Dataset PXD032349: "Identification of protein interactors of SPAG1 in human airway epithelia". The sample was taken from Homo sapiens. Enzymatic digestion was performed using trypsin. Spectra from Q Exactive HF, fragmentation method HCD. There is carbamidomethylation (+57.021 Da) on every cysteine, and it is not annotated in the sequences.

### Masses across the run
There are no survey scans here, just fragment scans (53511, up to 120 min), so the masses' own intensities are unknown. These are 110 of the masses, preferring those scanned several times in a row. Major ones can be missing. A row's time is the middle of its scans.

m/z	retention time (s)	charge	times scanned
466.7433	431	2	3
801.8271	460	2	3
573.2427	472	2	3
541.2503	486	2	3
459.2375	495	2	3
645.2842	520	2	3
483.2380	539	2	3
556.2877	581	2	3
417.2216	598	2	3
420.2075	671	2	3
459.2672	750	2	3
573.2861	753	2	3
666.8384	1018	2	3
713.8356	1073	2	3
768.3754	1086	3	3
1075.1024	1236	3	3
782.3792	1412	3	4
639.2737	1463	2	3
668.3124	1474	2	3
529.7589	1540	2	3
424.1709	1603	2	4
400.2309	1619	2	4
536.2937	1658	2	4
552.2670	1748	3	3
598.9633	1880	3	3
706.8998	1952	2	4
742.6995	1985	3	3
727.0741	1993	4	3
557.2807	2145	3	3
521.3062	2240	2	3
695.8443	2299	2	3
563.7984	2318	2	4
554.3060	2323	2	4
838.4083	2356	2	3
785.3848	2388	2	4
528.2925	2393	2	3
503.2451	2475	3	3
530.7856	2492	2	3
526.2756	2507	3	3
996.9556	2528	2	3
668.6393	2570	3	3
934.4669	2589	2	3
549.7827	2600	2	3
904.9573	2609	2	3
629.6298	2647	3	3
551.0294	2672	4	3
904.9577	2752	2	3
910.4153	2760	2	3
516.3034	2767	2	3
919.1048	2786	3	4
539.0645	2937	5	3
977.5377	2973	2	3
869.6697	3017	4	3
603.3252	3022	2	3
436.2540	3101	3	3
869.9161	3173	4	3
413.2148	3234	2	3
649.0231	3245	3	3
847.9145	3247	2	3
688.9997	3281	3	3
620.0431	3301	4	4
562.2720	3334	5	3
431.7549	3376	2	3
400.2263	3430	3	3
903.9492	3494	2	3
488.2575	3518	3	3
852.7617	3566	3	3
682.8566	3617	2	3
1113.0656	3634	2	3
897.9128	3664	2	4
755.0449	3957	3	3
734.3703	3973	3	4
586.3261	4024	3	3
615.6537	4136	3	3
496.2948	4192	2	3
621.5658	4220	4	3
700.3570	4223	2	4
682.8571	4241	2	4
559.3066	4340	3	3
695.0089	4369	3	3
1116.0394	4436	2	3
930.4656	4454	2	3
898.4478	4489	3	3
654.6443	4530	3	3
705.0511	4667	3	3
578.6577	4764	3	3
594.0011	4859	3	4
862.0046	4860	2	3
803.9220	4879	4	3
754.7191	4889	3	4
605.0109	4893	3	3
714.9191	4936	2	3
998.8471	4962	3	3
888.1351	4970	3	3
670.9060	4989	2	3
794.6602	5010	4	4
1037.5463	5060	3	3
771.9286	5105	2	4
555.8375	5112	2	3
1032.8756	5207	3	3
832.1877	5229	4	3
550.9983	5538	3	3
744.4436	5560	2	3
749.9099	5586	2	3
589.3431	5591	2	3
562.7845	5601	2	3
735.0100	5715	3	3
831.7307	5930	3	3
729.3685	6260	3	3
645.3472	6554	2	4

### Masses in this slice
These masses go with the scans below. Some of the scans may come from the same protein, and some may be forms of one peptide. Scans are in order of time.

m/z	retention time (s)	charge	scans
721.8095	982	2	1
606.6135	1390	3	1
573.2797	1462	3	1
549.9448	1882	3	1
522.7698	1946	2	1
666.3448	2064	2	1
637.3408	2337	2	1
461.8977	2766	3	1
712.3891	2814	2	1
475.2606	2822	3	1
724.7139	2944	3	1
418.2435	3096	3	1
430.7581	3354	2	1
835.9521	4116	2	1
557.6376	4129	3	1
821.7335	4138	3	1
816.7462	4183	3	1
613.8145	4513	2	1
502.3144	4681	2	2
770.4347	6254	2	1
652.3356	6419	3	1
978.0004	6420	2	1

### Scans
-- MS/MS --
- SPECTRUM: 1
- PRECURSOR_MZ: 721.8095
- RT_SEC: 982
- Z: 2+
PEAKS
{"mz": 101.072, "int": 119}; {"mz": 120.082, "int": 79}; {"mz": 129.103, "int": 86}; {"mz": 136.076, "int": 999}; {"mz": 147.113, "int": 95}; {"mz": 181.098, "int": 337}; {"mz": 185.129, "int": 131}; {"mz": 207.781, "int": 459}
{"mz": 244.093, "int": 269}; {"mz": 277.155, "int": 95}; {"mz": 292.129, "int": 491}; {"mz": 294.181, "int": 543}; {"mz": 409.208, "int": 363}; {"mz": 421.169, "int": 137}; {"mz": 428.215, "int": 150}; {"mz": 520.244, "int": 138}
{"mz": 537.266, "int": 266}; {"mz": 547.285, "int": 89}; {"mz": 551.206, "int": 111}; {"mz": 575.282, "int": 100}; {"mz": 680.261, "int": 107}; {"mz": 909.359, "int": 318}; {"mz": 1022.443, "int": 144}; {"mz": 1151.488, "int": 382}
Labelled peaks: 101.072 is immonium Q | 129.103 is y1-H2O | 136.076 is immonium Y | 147.113 is y1 | 292.129 is b2 | 421.169 is b3 | 551.206 is y4 | 680.261 is y5 | 909.359 is y7 | 1022.443 is y8 | 1151.488 is y9
What it could be:
- YQELTQECDEK | 99%
From: Intraflagellar transport protein 81 homolog (IFT81, Q8WYA0)

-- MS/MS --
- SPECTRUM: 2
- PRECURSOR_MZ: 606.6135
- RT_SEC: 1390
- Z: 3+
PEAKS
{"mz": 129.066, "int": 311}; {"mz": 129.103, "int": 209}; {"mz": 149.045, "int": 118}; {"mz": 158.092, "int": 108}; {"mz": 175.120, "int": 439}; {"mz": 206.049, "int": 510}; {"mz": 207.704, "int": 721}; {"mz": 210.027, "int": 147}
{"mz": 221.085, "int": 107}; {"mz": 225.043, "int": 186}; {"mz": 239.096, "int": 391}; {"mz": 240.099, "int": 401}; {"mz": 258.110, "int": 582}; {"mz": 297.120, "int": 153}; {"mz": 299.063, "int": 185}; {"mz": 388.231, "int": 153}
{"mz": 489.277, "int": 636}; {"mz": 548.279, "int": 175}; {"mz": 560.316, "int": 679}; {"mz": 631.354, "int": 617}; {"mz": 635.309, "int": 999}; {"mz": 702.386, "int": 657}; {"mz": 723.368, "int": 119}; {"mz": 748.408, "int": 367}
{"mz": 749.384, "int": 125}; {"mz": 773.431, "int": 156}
Labelled peaks: 158.092 is y1-NH3 | 175.120 is y1 | 297.120 is b3-H2O | 388.231 is y4 | 489.277 is y5 | 560.316 is y6 | 631.354 is y7 | 702.386 is y8 | 773.431 is y9
What it could be:
- EGQGEGETQEAAAATAAAR | 90%
From: Epiplakin (EPPK1, P58107)

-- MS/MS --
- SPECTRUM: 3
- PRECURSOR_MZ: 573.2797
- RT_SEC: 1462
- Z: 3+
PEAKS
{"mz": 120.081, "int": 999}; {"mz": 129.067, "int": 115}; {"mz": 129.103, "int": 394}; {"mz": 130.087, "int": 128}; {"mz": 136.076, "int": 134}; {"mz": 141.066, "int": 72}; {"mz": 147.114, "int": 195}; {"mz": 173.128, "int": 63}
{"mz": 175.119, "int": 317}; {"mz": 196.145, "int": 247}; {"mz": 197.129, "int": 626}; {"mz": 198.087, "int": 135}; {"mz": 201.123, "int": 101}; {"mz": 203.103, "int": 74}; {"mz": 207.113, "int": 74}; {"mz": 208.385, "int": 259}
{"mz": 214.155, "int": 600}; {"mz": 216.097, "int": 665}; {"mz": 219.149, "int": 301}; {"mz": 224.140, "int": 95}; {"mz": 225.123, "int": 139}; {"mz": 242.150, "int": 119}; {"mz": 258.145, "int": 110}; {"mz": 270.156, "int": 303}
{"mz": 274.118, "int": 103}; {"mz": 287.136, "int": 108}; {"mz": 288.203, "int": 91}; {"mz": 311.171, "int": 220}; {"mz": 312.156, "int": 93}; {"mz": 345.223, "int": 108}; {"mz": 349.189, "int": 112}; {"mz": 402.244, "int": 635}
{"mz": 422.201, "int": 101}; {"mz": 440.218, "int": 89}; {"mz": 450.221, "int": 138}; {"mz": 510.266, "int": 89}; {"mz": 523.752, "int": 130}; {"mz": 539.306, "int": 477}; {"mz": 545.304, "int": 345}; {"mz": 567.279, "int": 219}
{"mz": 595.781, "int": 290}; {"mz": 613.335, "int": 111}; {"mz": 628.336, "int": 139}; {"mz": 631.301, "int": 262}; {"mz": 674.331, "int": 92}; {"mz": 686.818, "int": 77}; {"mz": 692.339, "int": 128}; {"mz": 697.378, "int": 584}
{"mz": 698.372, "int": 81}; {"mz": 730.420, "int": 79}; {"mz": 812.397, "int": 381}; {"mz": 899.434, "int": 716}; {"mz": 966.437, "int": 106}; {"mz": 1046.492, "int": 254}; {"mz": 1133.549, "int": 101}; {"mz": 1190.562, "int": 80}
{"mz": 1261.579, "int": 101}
Labelled peaks: 120.081 is immonium F | 129.067 is AG internal | 173.128 is LS-CO internal | 175.119 is y1 | 198.087 is SQ-H2O internal | 201.123 is LS internal | 214.155 is a2 | 216.097 is SQ internal | 224.140 is b2-H2O | 225.123 is b2-NH3 | 242.150 is b2 | 270.156 is y5++ | 287.136 is SQA internal | 288.203 is y2 | 311.171 is b3-H2O | 312.156 is b3-NH3 | 345.223 is y3 | 349.189 is y7++ | 402.244 is y4 | 440.218 is b4-NH3 | 450.221 is y9++ | 510.266 is b5-H2O | 523.752 is y10++ | 539.306 is y5 | 567.279 is y11++ | 595.781 is y12++ | 631.301 is y13++ | 686.818 is y14-NH3++ | 697.378 is y7 | 812.397 is y8 | 899.434 is y9 | 1046.492 is y10 | 1133.549 is y11 | 1190.562 is y12 | 1261.579 is y13
What it could be:
- QLSQAGSFSDGTHGGLR | 99%
From: Epiplakin (EPPK1, P58107)

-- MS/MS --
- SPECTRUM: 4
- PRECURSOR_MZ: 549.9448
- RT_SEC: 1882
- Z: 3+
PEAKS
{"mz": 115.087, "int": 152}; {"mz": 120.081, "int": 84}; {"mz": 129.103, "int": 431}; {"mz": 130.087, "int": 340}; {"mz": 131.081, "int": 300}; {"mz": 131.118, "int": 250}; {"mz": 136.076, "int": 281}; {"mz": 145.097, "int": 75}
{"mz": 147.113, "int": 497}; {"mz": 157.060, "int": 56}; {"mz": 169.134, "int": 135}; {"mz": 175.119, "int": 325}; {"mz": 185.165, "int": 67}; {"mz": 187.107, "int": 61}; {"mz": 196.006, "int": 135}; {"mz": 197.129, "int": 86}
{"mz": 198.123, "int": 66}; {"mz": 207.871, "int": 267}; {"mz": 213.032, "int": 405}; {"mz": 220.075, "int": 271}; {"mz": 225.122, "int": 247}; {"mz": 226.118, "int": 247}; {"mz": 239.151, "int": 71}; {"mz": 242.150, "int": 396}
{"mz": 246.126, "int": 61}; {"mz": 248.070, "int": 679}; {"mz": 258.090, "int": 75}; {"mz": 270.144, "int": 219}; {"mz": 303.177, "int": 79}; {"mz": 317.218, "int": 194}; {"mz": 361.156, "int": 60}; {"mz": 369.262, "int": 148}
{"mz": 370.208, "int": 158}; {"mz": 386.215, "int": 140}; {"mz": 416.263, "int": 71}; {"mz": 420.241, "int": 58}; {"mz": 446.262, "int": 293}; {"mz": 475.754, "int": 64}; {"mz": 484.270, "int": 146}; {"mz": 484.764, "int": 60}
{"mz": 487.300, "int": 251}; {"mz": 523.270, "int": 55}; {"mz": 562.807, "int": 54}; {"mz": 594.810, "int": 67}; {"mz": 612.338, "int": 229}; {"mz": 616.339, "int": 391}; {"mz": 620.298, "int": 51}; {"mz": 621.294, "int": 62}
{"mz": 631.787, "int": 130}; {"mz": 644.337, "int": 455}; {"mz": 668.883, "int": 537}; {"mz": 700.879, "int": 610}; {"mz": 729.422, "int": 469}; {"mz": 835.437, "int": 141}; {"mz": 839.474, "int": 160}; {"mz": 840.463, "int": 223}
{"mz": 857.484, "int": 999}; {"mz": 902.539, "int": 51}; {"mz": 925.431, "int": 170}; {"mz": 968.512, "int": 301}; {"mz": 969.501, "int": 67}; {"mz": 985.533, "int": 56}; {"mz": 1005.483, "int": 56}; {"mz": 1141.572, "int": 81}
Labelled peaks: 129.103 is y1-H2O | 130.087 is y1-NH3 | 147.113 is y1 | 220.075 is a2 | 248.070 is b2 | 317.218 is y3 | 361.156 is b3 | 369.262 is LVR internal | 446.262 is y4 | 562.807 is y10-CH4SO++ | 594.810 is y10++ | 644.337 is y11++ | 668.883 is y12-CH4SO++ | 700.879 is y12++
What it could be:
- SCLVRPLM[Oxidation]NDEGLK | 90%
From: Aldehyde dehydrogenase, dimeric NADP-preferring (ALDH3A1, P30838)
Likely interfering peptide: IQQLEALQR [z=2] - 175.119 is y1 | 242.150 is b2 | 303.177 is y2 | 370.208 is b3 | 416.263 is y3 | 487.300 is y4 | 612.338 is b5 | 616.339 is y5 | 729.422 is y6 | 857.484 is y7

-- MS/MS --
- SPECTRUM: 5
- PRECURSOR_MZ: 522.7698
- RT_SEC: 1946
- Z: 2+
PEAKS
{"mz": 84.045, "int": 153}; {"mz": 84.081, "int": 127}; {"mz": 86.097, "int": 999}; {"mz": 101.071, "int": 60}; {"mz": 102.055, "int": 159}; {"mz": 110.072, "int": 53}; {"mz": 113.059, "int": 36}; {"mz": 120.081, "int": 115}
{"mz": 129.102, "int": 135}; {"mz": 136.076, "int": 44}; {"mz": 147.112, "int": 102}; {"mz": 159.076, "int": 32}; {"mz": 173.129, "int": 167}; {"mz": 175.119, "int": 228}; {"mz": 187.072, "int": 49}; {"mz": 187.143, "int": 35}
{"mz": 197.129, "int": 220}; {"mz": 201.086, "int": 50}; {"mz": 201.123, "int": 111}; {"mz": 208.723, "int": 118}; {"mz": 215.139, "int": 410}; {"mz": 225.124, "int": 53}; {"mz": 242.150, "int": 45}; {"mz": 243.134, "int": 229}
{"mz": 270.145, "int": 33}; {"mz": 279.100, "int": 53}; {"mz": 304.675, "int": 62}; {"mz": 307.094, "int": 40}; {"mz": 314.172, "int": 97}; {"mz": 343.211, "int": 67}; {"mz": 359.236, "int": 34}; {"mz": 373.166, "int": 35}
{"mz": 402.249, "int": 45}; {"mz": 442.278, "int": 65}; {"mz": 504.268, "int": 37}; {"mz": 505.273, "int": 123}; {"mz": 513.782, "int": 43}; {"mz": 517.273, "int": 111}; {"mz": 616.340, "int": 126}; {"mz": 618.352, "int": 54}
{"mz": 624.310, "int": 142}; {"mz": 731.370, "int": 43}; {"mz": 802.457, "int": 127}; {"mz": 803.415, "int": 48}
Labelled peaks: 84.045 is immonium E-H2O | 86.097 is immonium L/I | 102.055 is a1 | 159.076 is AD-CO internal | 175.119 is y1 | 187.072 is AD internal | 215.139 is a2 | 225.124 is b2-H2O | 243.134 is b2 | 314.172 is b3 | 402.249 is y3 | 517.273 is y4 | 616.340 is y5 | 731.370 is y6
What it could be:
- EIADVDNLR | 99%
From: Dynein axonemal heavy chain 7 (DNAH7, Q8WXX0)

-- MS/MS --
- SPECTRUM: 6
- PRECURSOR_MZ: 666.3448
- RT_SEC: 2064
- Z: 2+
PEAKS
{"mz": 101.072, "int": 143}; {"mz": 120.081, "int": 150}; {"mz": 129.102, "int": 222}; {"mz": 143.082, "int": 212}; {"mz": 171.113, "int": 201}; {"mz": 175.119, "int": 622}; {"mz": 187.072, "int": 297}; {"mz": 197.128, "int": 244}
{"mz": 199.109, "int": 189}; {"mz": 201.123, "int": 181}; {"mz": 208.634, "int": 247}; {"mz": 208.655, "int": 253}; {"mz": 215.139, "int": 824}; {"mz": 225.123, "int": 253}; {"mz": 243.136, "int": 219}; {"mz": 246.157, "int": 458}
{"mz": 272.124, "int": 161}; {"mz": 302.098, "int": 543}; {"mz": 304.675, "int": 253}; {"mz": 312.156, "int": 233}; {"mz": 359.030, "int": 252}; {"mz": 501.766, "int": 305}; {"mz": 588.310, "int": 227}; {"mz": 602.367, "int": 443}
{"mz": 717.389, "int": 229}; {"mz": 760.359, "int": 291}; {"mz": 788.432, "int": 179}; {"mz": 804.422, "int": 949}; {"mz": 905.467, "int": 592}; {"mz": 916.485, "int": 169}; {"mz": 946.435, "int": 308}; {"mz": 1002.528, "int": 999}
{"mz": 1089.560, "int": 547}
Labelled peaks: 171.113 is PT-CO internal | 175.119 is y1 | 199.109 is PT internal | 201.123 is LS internal | 215.139 is a2 | 225.123 is b2-H2O | 243.136 is b2 | 312.156 is b3-H2O | 501.766 is y9++ | 602.367 is y5 | 717.389 is y6 | 804.422 is y7 | 905.467 is y8 | 1002.528 is y9 | 1089.560 is y10
What it could be:
- ELSPTSDTNLVR | 99%
From: Dynein axonemal heavy chain 7 (DNAH7, Q8WXX0)

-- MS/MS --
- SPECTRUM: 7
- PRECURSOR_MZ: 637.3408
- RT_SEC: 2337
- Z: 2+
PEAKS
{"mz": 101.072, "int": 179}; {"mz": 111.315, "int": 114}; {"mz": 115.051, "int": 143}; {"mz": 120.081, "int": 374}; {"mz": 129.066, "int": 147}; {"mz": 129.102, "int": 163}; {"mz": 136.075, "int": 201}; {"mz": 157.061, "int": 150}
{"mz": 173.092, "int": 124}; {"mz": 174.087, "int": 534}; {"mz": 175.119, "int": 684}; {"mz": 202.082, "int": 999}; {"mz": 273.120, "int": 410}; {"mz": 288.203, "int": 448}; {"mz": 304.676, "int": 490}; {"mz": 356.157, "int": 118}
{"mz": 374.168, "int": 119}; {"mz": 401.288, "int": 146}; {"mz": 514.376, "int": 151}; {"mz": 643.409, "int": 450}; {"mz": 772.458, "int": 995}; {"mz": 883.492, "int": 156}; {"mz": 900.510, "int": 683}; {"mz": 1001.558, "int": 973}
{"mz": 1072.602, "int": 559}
Labelled peaks: 101.072 is immonium Q | 173.092 is AT internal | 174.087 is a2 | 175.119 is y1 | 202.082 is b2 | 273.120 is b3 | 288.203 is y2 | 356.157 is b4-H2O | 374.168 is b4 | 401.288 is y3 | 514.376 is y4 | 643.409 is y5 | 772.458 is y6 | 883.492 is y7-NH3 | 900.510 is y7 | 1001.558 is y8 | 1072.602 is y9
What it could be:
- NSATQEELLLR | 99%
From: Glucose-fructose oxidoreductase domain-containing protein 2 (GFOD2, Q3B7J2)

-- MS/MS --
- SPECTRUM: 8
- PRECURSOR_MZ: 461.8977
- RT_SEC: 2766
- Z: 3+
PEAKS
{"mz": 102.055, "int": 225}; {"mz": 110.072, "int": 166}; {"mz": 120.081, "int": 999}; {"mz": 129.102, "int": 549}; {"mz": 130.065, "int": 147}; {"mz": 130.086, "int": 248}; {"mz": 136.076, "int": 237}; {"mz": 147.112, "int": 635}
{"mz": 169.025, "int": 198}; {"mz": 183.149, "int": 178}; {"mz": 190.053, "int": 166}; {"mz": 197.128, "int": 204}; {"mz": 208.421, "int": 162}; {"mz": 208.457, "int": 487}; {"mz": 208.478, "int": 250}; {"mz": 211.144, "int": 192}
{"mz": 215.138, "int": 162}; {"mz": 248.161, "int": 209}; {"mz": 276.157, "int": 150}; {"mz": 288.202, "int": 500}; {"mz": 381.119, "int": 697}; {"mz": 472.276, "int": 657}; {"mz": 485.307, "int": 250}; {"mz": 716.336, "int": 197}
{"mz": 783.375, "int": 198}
Labelled peaks: 102.055 is immonium E | 129.102 is y1-H2O | 130.086 is y1-NH3 | 147.112 is y1 | 183.149 is a2 | 211.144 is b2 | 276.157 is y2 | 472.276 is y4 | 716.336 is y6 | 783.375 is b7
What it could be:
- LPEWAADEPVEK | 99%
From: Aldehyde dehydrogenase, dimeric NADP-preferring (ALDH3A1, P30838)

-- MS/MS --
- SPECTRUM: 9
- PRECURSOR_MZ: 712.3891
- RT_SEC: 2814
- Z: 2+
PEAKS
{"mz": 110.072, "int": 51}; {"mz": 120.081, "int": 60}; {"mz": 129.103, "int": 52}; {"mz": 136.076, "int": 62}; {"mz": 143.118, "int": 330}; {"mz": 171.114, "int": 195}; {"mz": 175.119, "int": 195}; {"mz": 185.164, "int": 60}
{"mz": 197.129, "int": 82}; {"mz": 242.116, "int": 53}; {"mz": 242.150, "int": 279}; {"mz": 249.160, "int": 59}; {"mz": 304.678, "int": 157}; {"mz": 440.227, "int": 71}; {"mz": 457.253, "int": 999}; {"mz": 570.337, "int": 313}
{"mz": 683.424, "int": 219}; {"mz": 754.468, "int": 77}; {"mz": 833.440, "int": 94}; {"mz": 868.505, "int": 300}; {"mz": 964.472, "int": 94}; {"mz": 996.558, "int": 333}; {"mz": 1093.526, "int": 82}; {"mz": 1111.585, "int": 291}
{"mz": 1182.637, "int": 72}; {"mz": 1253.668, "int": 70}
Labelled peaks: 143.118 is a2 | 171.114 is b2 | 175.119 is y1 | 242.150 is b3 | 440.227 is y4-NH3 | 457.253 is y4 | 570.337 is y5 | 683.424 is y6 | 754.468 is y7 | 868.505 is y8 | 996.558 is y10 | 1111.585 is y11 | 1182.637 is y12 | 1253.668 is y13
What it could be:
- GIAADGANALLPANR | 99%
From: RNA polymerase II-associated protein 3 (RPAP3, Q9H6T3)

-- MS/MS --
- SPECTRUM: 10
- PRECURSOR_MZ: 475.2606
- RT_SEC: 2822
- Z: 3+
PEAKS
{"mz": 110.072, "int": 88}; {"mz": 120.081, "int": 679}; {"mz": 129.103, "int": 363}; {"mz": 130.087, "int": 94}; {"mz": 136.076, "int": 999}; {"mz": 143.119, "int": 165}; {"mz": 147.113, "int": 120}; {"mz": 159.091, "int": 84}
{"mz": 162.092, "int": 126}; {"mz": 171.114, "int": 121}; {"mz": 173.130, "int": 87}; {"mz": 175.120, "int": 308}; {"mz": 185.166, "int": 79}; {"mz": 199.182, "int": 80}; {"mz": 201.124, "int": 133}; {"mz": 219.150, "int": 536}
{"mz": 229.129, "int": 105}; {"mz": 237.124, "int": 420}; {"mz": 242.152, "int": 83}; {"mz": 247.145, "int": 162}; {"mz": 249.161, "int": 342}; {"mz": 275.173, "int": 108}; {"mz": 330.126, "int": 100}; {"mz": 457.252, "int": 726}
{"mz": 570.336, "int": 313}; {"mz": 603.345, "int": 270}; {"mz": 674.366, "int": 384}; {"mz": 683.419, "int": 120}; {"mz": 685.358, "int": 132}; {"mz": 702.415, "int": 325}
The same neutral mass as scan 9, at another charge and at about the same time. Recurring here: scan 9's b2, b3, y1, y4, y5 and y6.
Labelled peaks: 143.119 is a2 | 171.114 is b2 | 175.120 is y1 | 229.129 is y4++ | 242.152 is b3 | 457.252 is y4 | 570.336 is y5 | 683.419 is y6
What it could be:
- GIAADGANALLPANR | 90%
From: RNA polymerase II-associated protein 3 (RPAP3, Q9H6T3)

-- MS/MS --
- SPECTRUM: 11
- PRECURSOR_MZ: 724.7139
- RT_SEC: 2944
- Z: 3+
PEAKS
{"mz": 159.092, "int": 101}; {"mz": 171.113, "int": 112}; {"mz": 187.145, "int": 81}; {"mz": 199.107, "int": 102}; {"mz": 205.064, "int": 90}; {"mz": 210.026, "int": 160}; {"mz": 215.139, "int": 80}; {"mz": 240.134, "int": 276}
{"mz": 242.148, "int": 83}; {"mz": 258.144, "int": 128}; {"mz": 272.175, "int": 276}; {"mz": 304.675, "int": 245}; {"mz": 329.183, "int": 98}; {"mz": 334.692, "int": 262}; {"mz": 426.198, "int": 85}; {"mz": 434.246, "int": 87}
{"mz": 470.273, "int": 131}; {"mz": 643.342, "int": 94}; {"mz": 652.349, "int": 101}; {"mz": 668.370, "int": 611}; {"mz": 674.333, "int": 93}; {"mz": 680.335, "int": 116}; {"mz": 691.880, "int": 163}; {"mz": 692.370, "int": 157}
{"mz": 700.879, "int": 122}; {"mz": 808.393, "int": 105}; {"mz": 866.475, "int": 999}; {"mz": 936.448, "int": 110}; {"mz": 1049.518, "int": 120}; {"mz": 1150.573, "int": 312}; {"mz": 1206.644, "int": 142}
Labelled peaks: 171.113 is AV internal | 199.107 is TP internal | 240.134 is b3-H2O | 258.144 is b3 | 329.183 is b4 | 334.692 is y6++ | 470.273 is y4 | 643.342 is y13-H2O++ | 652.349 is y13++ | 668.370 is y6 | 691.880 is y14-H2O++ | 692.370 is y14-NH3++ | 700.879 is y14++ | 866.475 is y8 | 1206.644 is y12
What it could be:
- GSLAEAVGSPPPAATPTPTPPTR | 90%
From: Epsin-1 (EPN1, Q9Y6I3)

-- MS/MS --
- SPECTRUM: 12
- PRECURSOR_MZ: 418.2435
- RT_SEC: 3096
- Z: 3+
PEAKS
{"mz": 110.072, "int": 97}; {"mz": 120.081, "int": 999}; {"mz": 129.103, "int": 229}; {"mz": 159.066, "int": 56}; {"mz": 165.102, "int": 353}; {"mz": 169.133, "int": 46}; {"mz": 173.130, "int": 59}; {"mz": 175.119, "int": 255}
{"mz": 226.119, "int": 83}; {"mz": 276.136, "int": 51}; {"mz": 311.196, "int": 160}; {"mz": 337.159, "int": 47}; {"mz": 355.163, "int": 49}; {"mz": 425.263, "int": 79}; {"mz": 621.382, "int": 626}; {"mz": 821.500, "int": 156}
Labelled peaks: 110.072 is immonium H | 120.081 is immonium F | 175.119 is y1 | 276.136 is b2 | 311.196 is y5++ | 425.263 is y3 | 621.382 is y5 | 821.500 is y7
What it could be:
- FQGVSLPVHLR | 99%
From: Large ribosomal subunit protein mL39 (MRPL39, Q9NYK5)

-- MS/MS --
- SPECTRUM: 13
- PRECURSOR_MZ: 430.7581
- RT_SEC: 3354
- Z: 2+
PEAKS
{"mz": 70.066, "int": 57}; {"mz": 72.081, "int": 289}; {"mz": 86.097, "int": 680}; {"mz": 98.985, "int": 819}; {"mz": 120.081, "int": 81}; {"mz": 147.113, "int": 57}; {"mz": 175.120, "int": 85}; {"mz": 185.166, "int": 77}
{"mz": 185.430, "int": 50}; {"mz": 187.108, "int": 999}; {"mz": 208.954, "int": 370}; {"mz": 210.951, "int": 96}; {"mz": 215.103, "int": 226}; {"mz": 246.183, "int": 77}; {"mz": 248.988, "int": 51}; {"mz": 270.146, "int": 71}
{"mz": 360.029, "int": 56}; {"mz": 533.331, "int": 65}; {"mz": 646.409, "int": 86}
Labelled peaks: 72.081 is immonium V | 86.097 is immonium L/I | 147.113 is y1 | 187.108 is a2 | 215.103 is b2 | 246.183 is y2 | 533.331 is y5 | 646.409 is y6
What it could be:
- DVLSSLVK | 95%
From: Dynein axonemal heavy chain 7 (DNAH7, Q8WXX0)

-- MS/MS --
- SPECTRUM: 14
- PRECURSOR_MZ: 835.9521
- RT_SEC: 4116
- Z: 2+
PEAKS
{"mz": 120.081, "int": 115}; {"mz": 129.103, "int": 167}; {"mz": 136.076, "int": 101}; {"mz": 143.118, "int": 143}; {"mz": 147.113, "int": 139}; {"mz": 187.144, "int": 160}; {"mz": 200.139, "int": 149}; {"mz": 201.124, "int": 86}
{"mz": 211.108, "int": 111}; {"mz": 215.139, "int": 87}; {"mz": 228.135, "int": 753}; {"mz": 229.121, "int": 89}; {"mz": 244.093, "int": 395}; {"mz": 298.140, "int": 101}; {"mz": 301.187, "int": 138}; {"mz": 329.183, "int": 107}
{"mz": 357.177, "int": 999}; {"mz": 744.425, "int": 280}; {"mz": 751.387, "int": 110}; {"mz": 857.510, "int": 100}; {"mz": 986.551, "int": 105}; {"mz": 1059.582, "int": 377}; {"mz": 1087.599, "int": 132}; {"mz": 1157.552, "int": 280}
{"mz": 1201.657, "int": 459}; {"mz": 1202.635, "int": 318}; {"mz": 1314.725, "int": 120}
Labelled peaks: 129.103 is y1-H2O | 147.113 is y1 | 200.139 is a2 | 211.108 is b2-NH3 | 228.135 is b2 | 244.093 is NE internal | 329.183 is a3 | 357.177 is b3 | 744.425 is y6 | 857.510 is y7 | 986.551 is y8 | 1087.599 is y9 | 1314.725 is y11
What it could be:
- INEINTEINQLIEK | 99%
From: Intraflagellar transport protein 81 homolog (IFT81, Q8WYA0)

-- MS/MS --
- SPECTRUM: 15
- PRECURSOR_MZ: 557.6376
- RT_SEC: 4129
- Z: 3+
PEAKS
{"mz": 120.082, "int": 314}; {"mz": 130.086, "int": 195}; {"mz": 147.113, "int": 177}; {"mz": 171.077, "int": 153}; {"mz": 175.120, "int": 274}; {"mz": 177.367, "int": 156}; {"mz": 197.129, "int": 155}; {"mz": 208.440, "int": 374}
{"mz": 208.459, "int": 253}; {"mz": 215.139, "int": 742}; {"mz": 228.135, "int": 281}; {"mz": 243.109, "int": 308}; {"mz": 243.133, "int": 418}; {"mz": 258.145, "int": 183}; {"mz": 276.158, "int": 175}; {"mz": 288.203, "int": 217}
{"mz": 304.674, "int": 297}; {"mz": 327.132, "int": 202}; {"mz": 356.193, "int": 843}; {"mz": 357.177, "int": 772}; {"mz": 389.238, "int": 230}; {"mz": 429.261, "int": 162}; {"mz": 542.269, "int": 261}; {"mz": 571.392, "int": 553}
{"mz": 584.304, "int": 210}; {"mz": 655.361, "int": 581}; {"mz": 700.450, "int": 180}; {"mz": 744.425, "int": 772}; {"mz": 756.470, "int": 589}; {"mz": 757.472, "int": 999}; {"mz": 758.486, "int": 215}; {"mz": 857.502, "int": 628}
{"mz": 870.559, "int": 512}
Same neutral mass as scan 14, in a different charge state and at about the same time. The peaks in common include that scan's b2, b3, y1, y6 and y7.
Labelled peaks: 130.086 is y1-NH3 | 147.113 is y1 | 228.135 is b2 | 258.145 is y2-H2O | 276.158 is y2 | 356.193 is INQ internal | 357.177 is b3 | 389.238 is y3 | 429.261 is y7++ | 584.304 is b5 | 744.425 is y6 | 857.502 is y7
What it could be:
- INEINTEINQLIEK | 99%
From: Intraflagellar transport protein 81 homolog (IFT81, Q8WYA0)

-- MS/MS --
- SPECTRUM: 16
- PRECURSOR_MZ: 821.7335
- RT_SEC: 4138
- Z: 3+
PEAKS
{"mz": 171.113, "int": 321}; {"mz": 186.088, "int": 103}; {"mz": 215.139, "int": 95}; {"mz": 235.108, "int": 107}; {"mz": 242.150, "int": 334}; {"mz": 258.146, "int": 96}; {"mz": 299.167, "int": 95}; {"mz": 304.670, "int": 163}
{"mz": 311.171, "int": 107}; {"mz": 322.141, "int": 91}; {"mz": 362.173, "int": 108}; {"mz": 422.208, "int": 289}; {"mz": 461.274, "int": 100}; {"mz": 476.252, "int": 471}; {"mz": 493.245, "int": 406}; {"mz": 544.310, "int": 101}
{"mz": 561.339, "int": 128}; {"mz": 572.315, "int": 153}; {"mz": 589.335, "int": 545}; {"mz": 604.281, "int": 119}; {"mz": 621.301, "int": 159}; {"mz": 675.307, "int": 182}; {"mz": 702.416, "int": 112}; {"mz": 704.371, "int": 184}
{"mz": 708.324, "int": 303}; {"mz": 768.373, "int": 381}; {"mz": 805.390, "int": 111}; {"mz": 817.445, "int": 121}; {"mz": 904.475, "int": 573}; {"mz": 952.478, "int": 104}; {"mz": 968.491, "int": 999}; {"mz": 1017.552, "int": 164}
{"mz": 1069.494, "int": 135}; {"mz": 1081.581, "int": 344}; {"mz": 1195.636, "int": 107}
Labelled peaks: 171.113 is b2 | 186.088 is GQ internal | 242.150 is QI internal | 258.146 is y2-NH3 | 311.171 is b4-H2O | 322.141 is TGY internal | 362.173 is PYT internal | 422.208 is y3 | 461.274 is ISLF internal | 476.252 is SLFQ internal | 493.245 is y4 | 604.281 is y5-NH3 | 621.301 is y5 | 675.307 is PYTGQQ internal | 704.371 is y6-CH4SO | 708.324 is b7 | 768.373 is y6 | 968.491 is y8 | 1069.494 is b10 | 1081.581 is y9
What it could be:
- AVTGYTDPYTGQQISLFQAM[Oxidation]QK | 90%
From: Epiplakin (EPPK1, P58107)

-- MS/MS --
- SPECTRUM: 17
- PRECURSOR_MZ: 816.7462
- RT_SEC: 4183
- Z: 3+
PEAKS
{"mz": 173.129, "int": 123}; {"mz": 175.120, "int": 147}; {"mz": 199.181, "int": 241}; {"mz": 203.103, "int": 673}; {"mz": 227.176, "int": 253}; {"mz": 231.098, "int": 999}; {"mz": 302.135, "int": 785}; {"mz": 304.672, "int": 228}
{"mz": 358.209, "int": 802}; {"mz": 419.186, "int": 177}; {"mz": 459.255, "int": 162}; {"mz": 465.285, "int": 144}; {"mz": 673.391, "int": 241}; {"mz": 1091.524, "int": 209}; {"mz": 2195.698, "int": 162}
Labelled peaks: 203.103 is a2 | 231.098 is b2 | 302.135 is b3 | 358.209 is y3 | 459.255 is y4 | 673.391 is y6 | 1091.524 is y10
What it could be:
- TEAVGQVHIFFQDGM[Oxidation]VTLTPNK | 90%
From: IgGFc-binding protein (FCGBP, Q9Y6R7)

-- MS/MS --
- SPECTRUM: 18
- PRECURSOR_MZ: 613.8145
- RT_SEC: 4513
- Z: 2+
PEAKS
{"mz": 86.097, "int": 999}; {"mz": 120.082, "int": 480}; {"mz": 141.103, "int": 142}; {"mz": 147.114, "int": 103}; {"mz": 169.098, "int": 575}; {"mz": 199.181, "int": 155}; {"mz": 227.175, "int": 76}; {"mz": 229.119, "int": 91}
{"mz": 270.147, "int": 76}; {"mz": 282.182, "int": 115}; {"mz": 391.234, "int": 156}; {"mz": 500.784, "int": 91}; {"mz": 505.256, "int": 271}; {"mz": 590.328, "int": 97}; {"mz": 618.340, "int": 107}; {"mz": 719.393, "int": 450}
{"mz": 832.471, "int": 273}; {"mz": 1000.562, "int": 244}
Labelled peaks: 86.097 is immonium L/I | 120.082 is immonium F | 141.103 is AP-CO internal | 147.114 is y1 | 169.098 is AP internal | 229.119 is b2 | 391.234 is y3 | 590.328 is y6
What it could be:
- LDFNFGAAPFK | 80%
From: Cilia- and flagella-associated protein 65 (CFAP65, Q6ZU64), if the peptide is right

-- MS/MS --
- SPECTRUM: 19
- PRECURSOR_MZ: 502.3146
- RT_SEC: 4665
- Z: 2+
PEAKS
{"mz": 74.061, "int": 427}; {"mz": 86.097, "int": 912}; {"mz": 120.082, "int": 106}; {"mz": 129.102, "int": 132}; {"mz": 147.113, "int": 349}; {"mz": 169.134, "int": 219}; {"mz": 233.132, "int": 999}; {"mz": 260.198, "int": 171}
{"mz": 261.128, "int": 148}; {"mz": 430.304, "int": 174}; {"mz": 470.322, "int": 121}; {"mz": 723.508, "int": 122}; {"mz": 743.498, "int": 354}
Labelled peaks: 86.097 is immonium L/I | 129.102 is y1-H2O | 147.113 is y1 | 233.132 is a2 | 260.198 is y2 | 261.128 is b2 | 430.304 is y4 | 743.498 is y7
What it could be:
- M[Oxidation]LSLLGILK | 95%
From: Intraflagellar transport protein 81 homolog (IFT81, Q8WYA0)

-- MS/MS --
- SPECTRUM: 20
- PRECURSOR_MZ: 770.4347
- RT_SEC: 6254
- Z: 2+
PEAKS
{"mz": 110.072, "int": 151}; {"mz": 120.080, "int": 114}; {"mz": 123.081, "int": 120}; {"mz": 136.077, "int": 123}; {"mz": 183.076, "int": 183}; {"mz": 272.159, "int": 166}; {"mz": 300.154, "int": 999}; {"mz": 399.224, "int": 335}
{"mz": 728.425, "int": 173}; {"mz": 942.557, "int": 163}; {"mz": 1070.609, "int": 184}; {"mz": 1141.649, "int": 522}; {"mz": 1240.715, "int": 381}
Labelled peaks: 110.072 is immonium H | 120.080 is immonium F | 183.076 is b2-H2O | 272.159 is a3 | 300.154 is b3 | 399.224 is b4 | 728.425 is y6 | 942.557 is y8 | 1070.609 is y9 | 1141.649 is y10 | 1240.715 is y11
What it could be:
- [Acetyl]-SAVVAQTLHVFGLR | 90%
From: Cilia- and flagella-associated protein 57 (CFAP57, Q96MR6)

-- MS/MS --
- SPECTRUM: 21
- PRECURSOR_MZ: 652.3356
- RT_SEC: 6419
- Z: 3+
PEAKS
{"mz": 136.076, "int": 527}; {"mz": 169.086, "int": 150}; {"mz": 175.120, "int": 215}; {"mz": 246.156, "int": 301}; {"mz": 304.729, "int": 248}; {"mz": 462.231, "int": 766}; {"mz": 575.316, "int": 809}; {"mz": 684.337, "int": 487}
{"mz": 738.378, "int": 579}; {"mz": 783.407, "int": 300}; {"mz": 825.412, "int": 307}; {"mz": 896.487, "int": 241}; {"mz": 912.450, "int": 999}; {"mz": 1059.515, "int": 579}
Labelled peaks: 136.076 is immonium Y | 175.120 is y1 | 246.156 is y2 | 462.231 is y4 | 575.316 is y5 | 684.337 is b6 | 738.378 is y6 | 783.407 is b7 | 825.412 is y7 | 896.487 is b8 | 912.450 is y8 | 1059.515 is y9
What it could be:
- PVSVWDVLFSSYLSEAR | 99%
From: Epiplakin (EPPK1, P58107)

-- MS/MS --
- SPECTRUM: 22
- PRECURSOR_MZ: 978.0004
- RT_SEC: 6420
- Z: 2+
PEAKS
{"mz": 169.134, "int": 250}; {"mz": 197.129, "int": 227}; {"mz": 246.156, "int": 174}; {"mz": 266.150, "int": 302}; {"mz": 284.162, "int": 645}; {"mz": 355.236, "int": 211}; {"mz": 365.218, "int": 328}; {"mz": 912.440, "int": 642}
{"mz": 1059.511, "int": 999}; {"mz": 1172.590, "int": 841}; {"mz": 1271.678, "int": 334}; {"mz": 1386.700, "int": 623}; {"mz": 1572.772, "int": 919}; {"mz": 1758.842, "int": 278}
Same neutral mass as scan 21, at another charge and at about the same time. The peaks in common include scan 21's y2, y8 and y9.
Labelled peaks: 169.134 is a2 | 197.129 is b2 | 246.156 is y2 | 266.150 is b3-H2O | 284.162 is b3 | 365.218 is b4-H2O | 912.440 is y8 | 1059.511 is y9 | 1172.590 is y10 | 1271.678 is y11 | 1386.700 is y12 | 1572.772 is y13 | 1758.842 is y15
What it could be:
- PVSVWDVLFSSYLSEAR | 99%
From: Epiplakin (EPPK1, P58107)

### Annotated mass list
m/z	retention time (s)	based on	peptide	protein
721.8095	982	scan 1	YQELTQECDEK	IFT81
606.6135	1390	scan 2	EGQGEGETQEAAAATAAAR	EPPK1
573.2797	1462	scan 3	QLSQAGSFSDGTHGGLR	EPPK1
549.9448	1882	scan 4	SCLVRPLM[Oxidation]NDEGLK	ALDH3A1
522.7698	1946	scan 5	EIADVDNLR	DNAH7
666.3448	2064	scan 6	ELSPTSDTNLVR	DNAH7
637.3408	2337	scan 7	NSATQEELLLR	GFOD2
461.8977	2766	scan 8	LPEWAADEPVEK	ALDH3A1
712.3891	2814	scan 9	GIAADGANALLPANR	RPAP3
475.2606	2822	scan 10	GIAADGANALLPANR	RPAP3
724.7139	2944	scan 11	GSLAEAVGSPPPAATPTPTPPTR	EPN1
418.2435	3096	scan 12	FQGVSLPVHLR	MRPL39
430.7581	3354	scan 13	DVLSSLVK	DNAH7
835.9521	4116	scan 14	INEINTEINQLIEK	IFT81
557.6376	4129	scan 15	INEINTEINQLIEK	IFT81
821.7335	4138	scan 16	AVTGYTDPYTGQQISLFQAM[Oxidation]QK	EPPK1
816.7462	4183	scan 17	TEAVGQVHIFFQDGM[Oxidation]VTLTPNK	FCGBP
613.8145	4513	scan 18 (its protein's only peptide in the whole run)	LDFNFGAAPFK (uncertain)	CFAP65, if the peptide is right (rests on one peptide)
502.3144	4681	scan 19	M[Oxidation]LSLLGILK	IFT81
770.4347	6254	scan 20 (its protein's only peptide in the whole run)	[Acetyl]-SAVVAQTLHVFGLR	CFAP57 (rests on one peptide)
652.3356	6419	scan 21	PVSVWDVLFSSYLSEAR	EPPK1
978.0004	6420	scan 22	PVSVWDVLFSSYLSEAR	EPPK1

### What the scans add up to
- Scans 1, 14, 15 and 19: 3 peptides of Intraflagellar transport protein 81 homolog (IFT81, Q8WYA0). These scans cover residues 65-73, 316-329 and 518-528 of its 676 residues.
- Scans 2, 3, 16, 21 and 22: 4 peptides of Epiplakin (EPPK1, P58107). These scans cover residues 431-447, 687-708, 2656-2672 and 3681-3699 of its 5088 residues.
- Scans 4 and 8: 2 peptides of Aldehyde dehydrogenase, dimeric NADP-preferring (ALDH3A1, P30838). These scans cover residues 78-89 and 427-440 of its 453 residues.
- Scans 5, 6 and 13: 3 peptides of Dynein axonemal heavy chain 7 (DNAH7, Q8WXX0). These scans cover residues 1248-1255, 1803-1814 and 2285-2293 of its 4024 residues.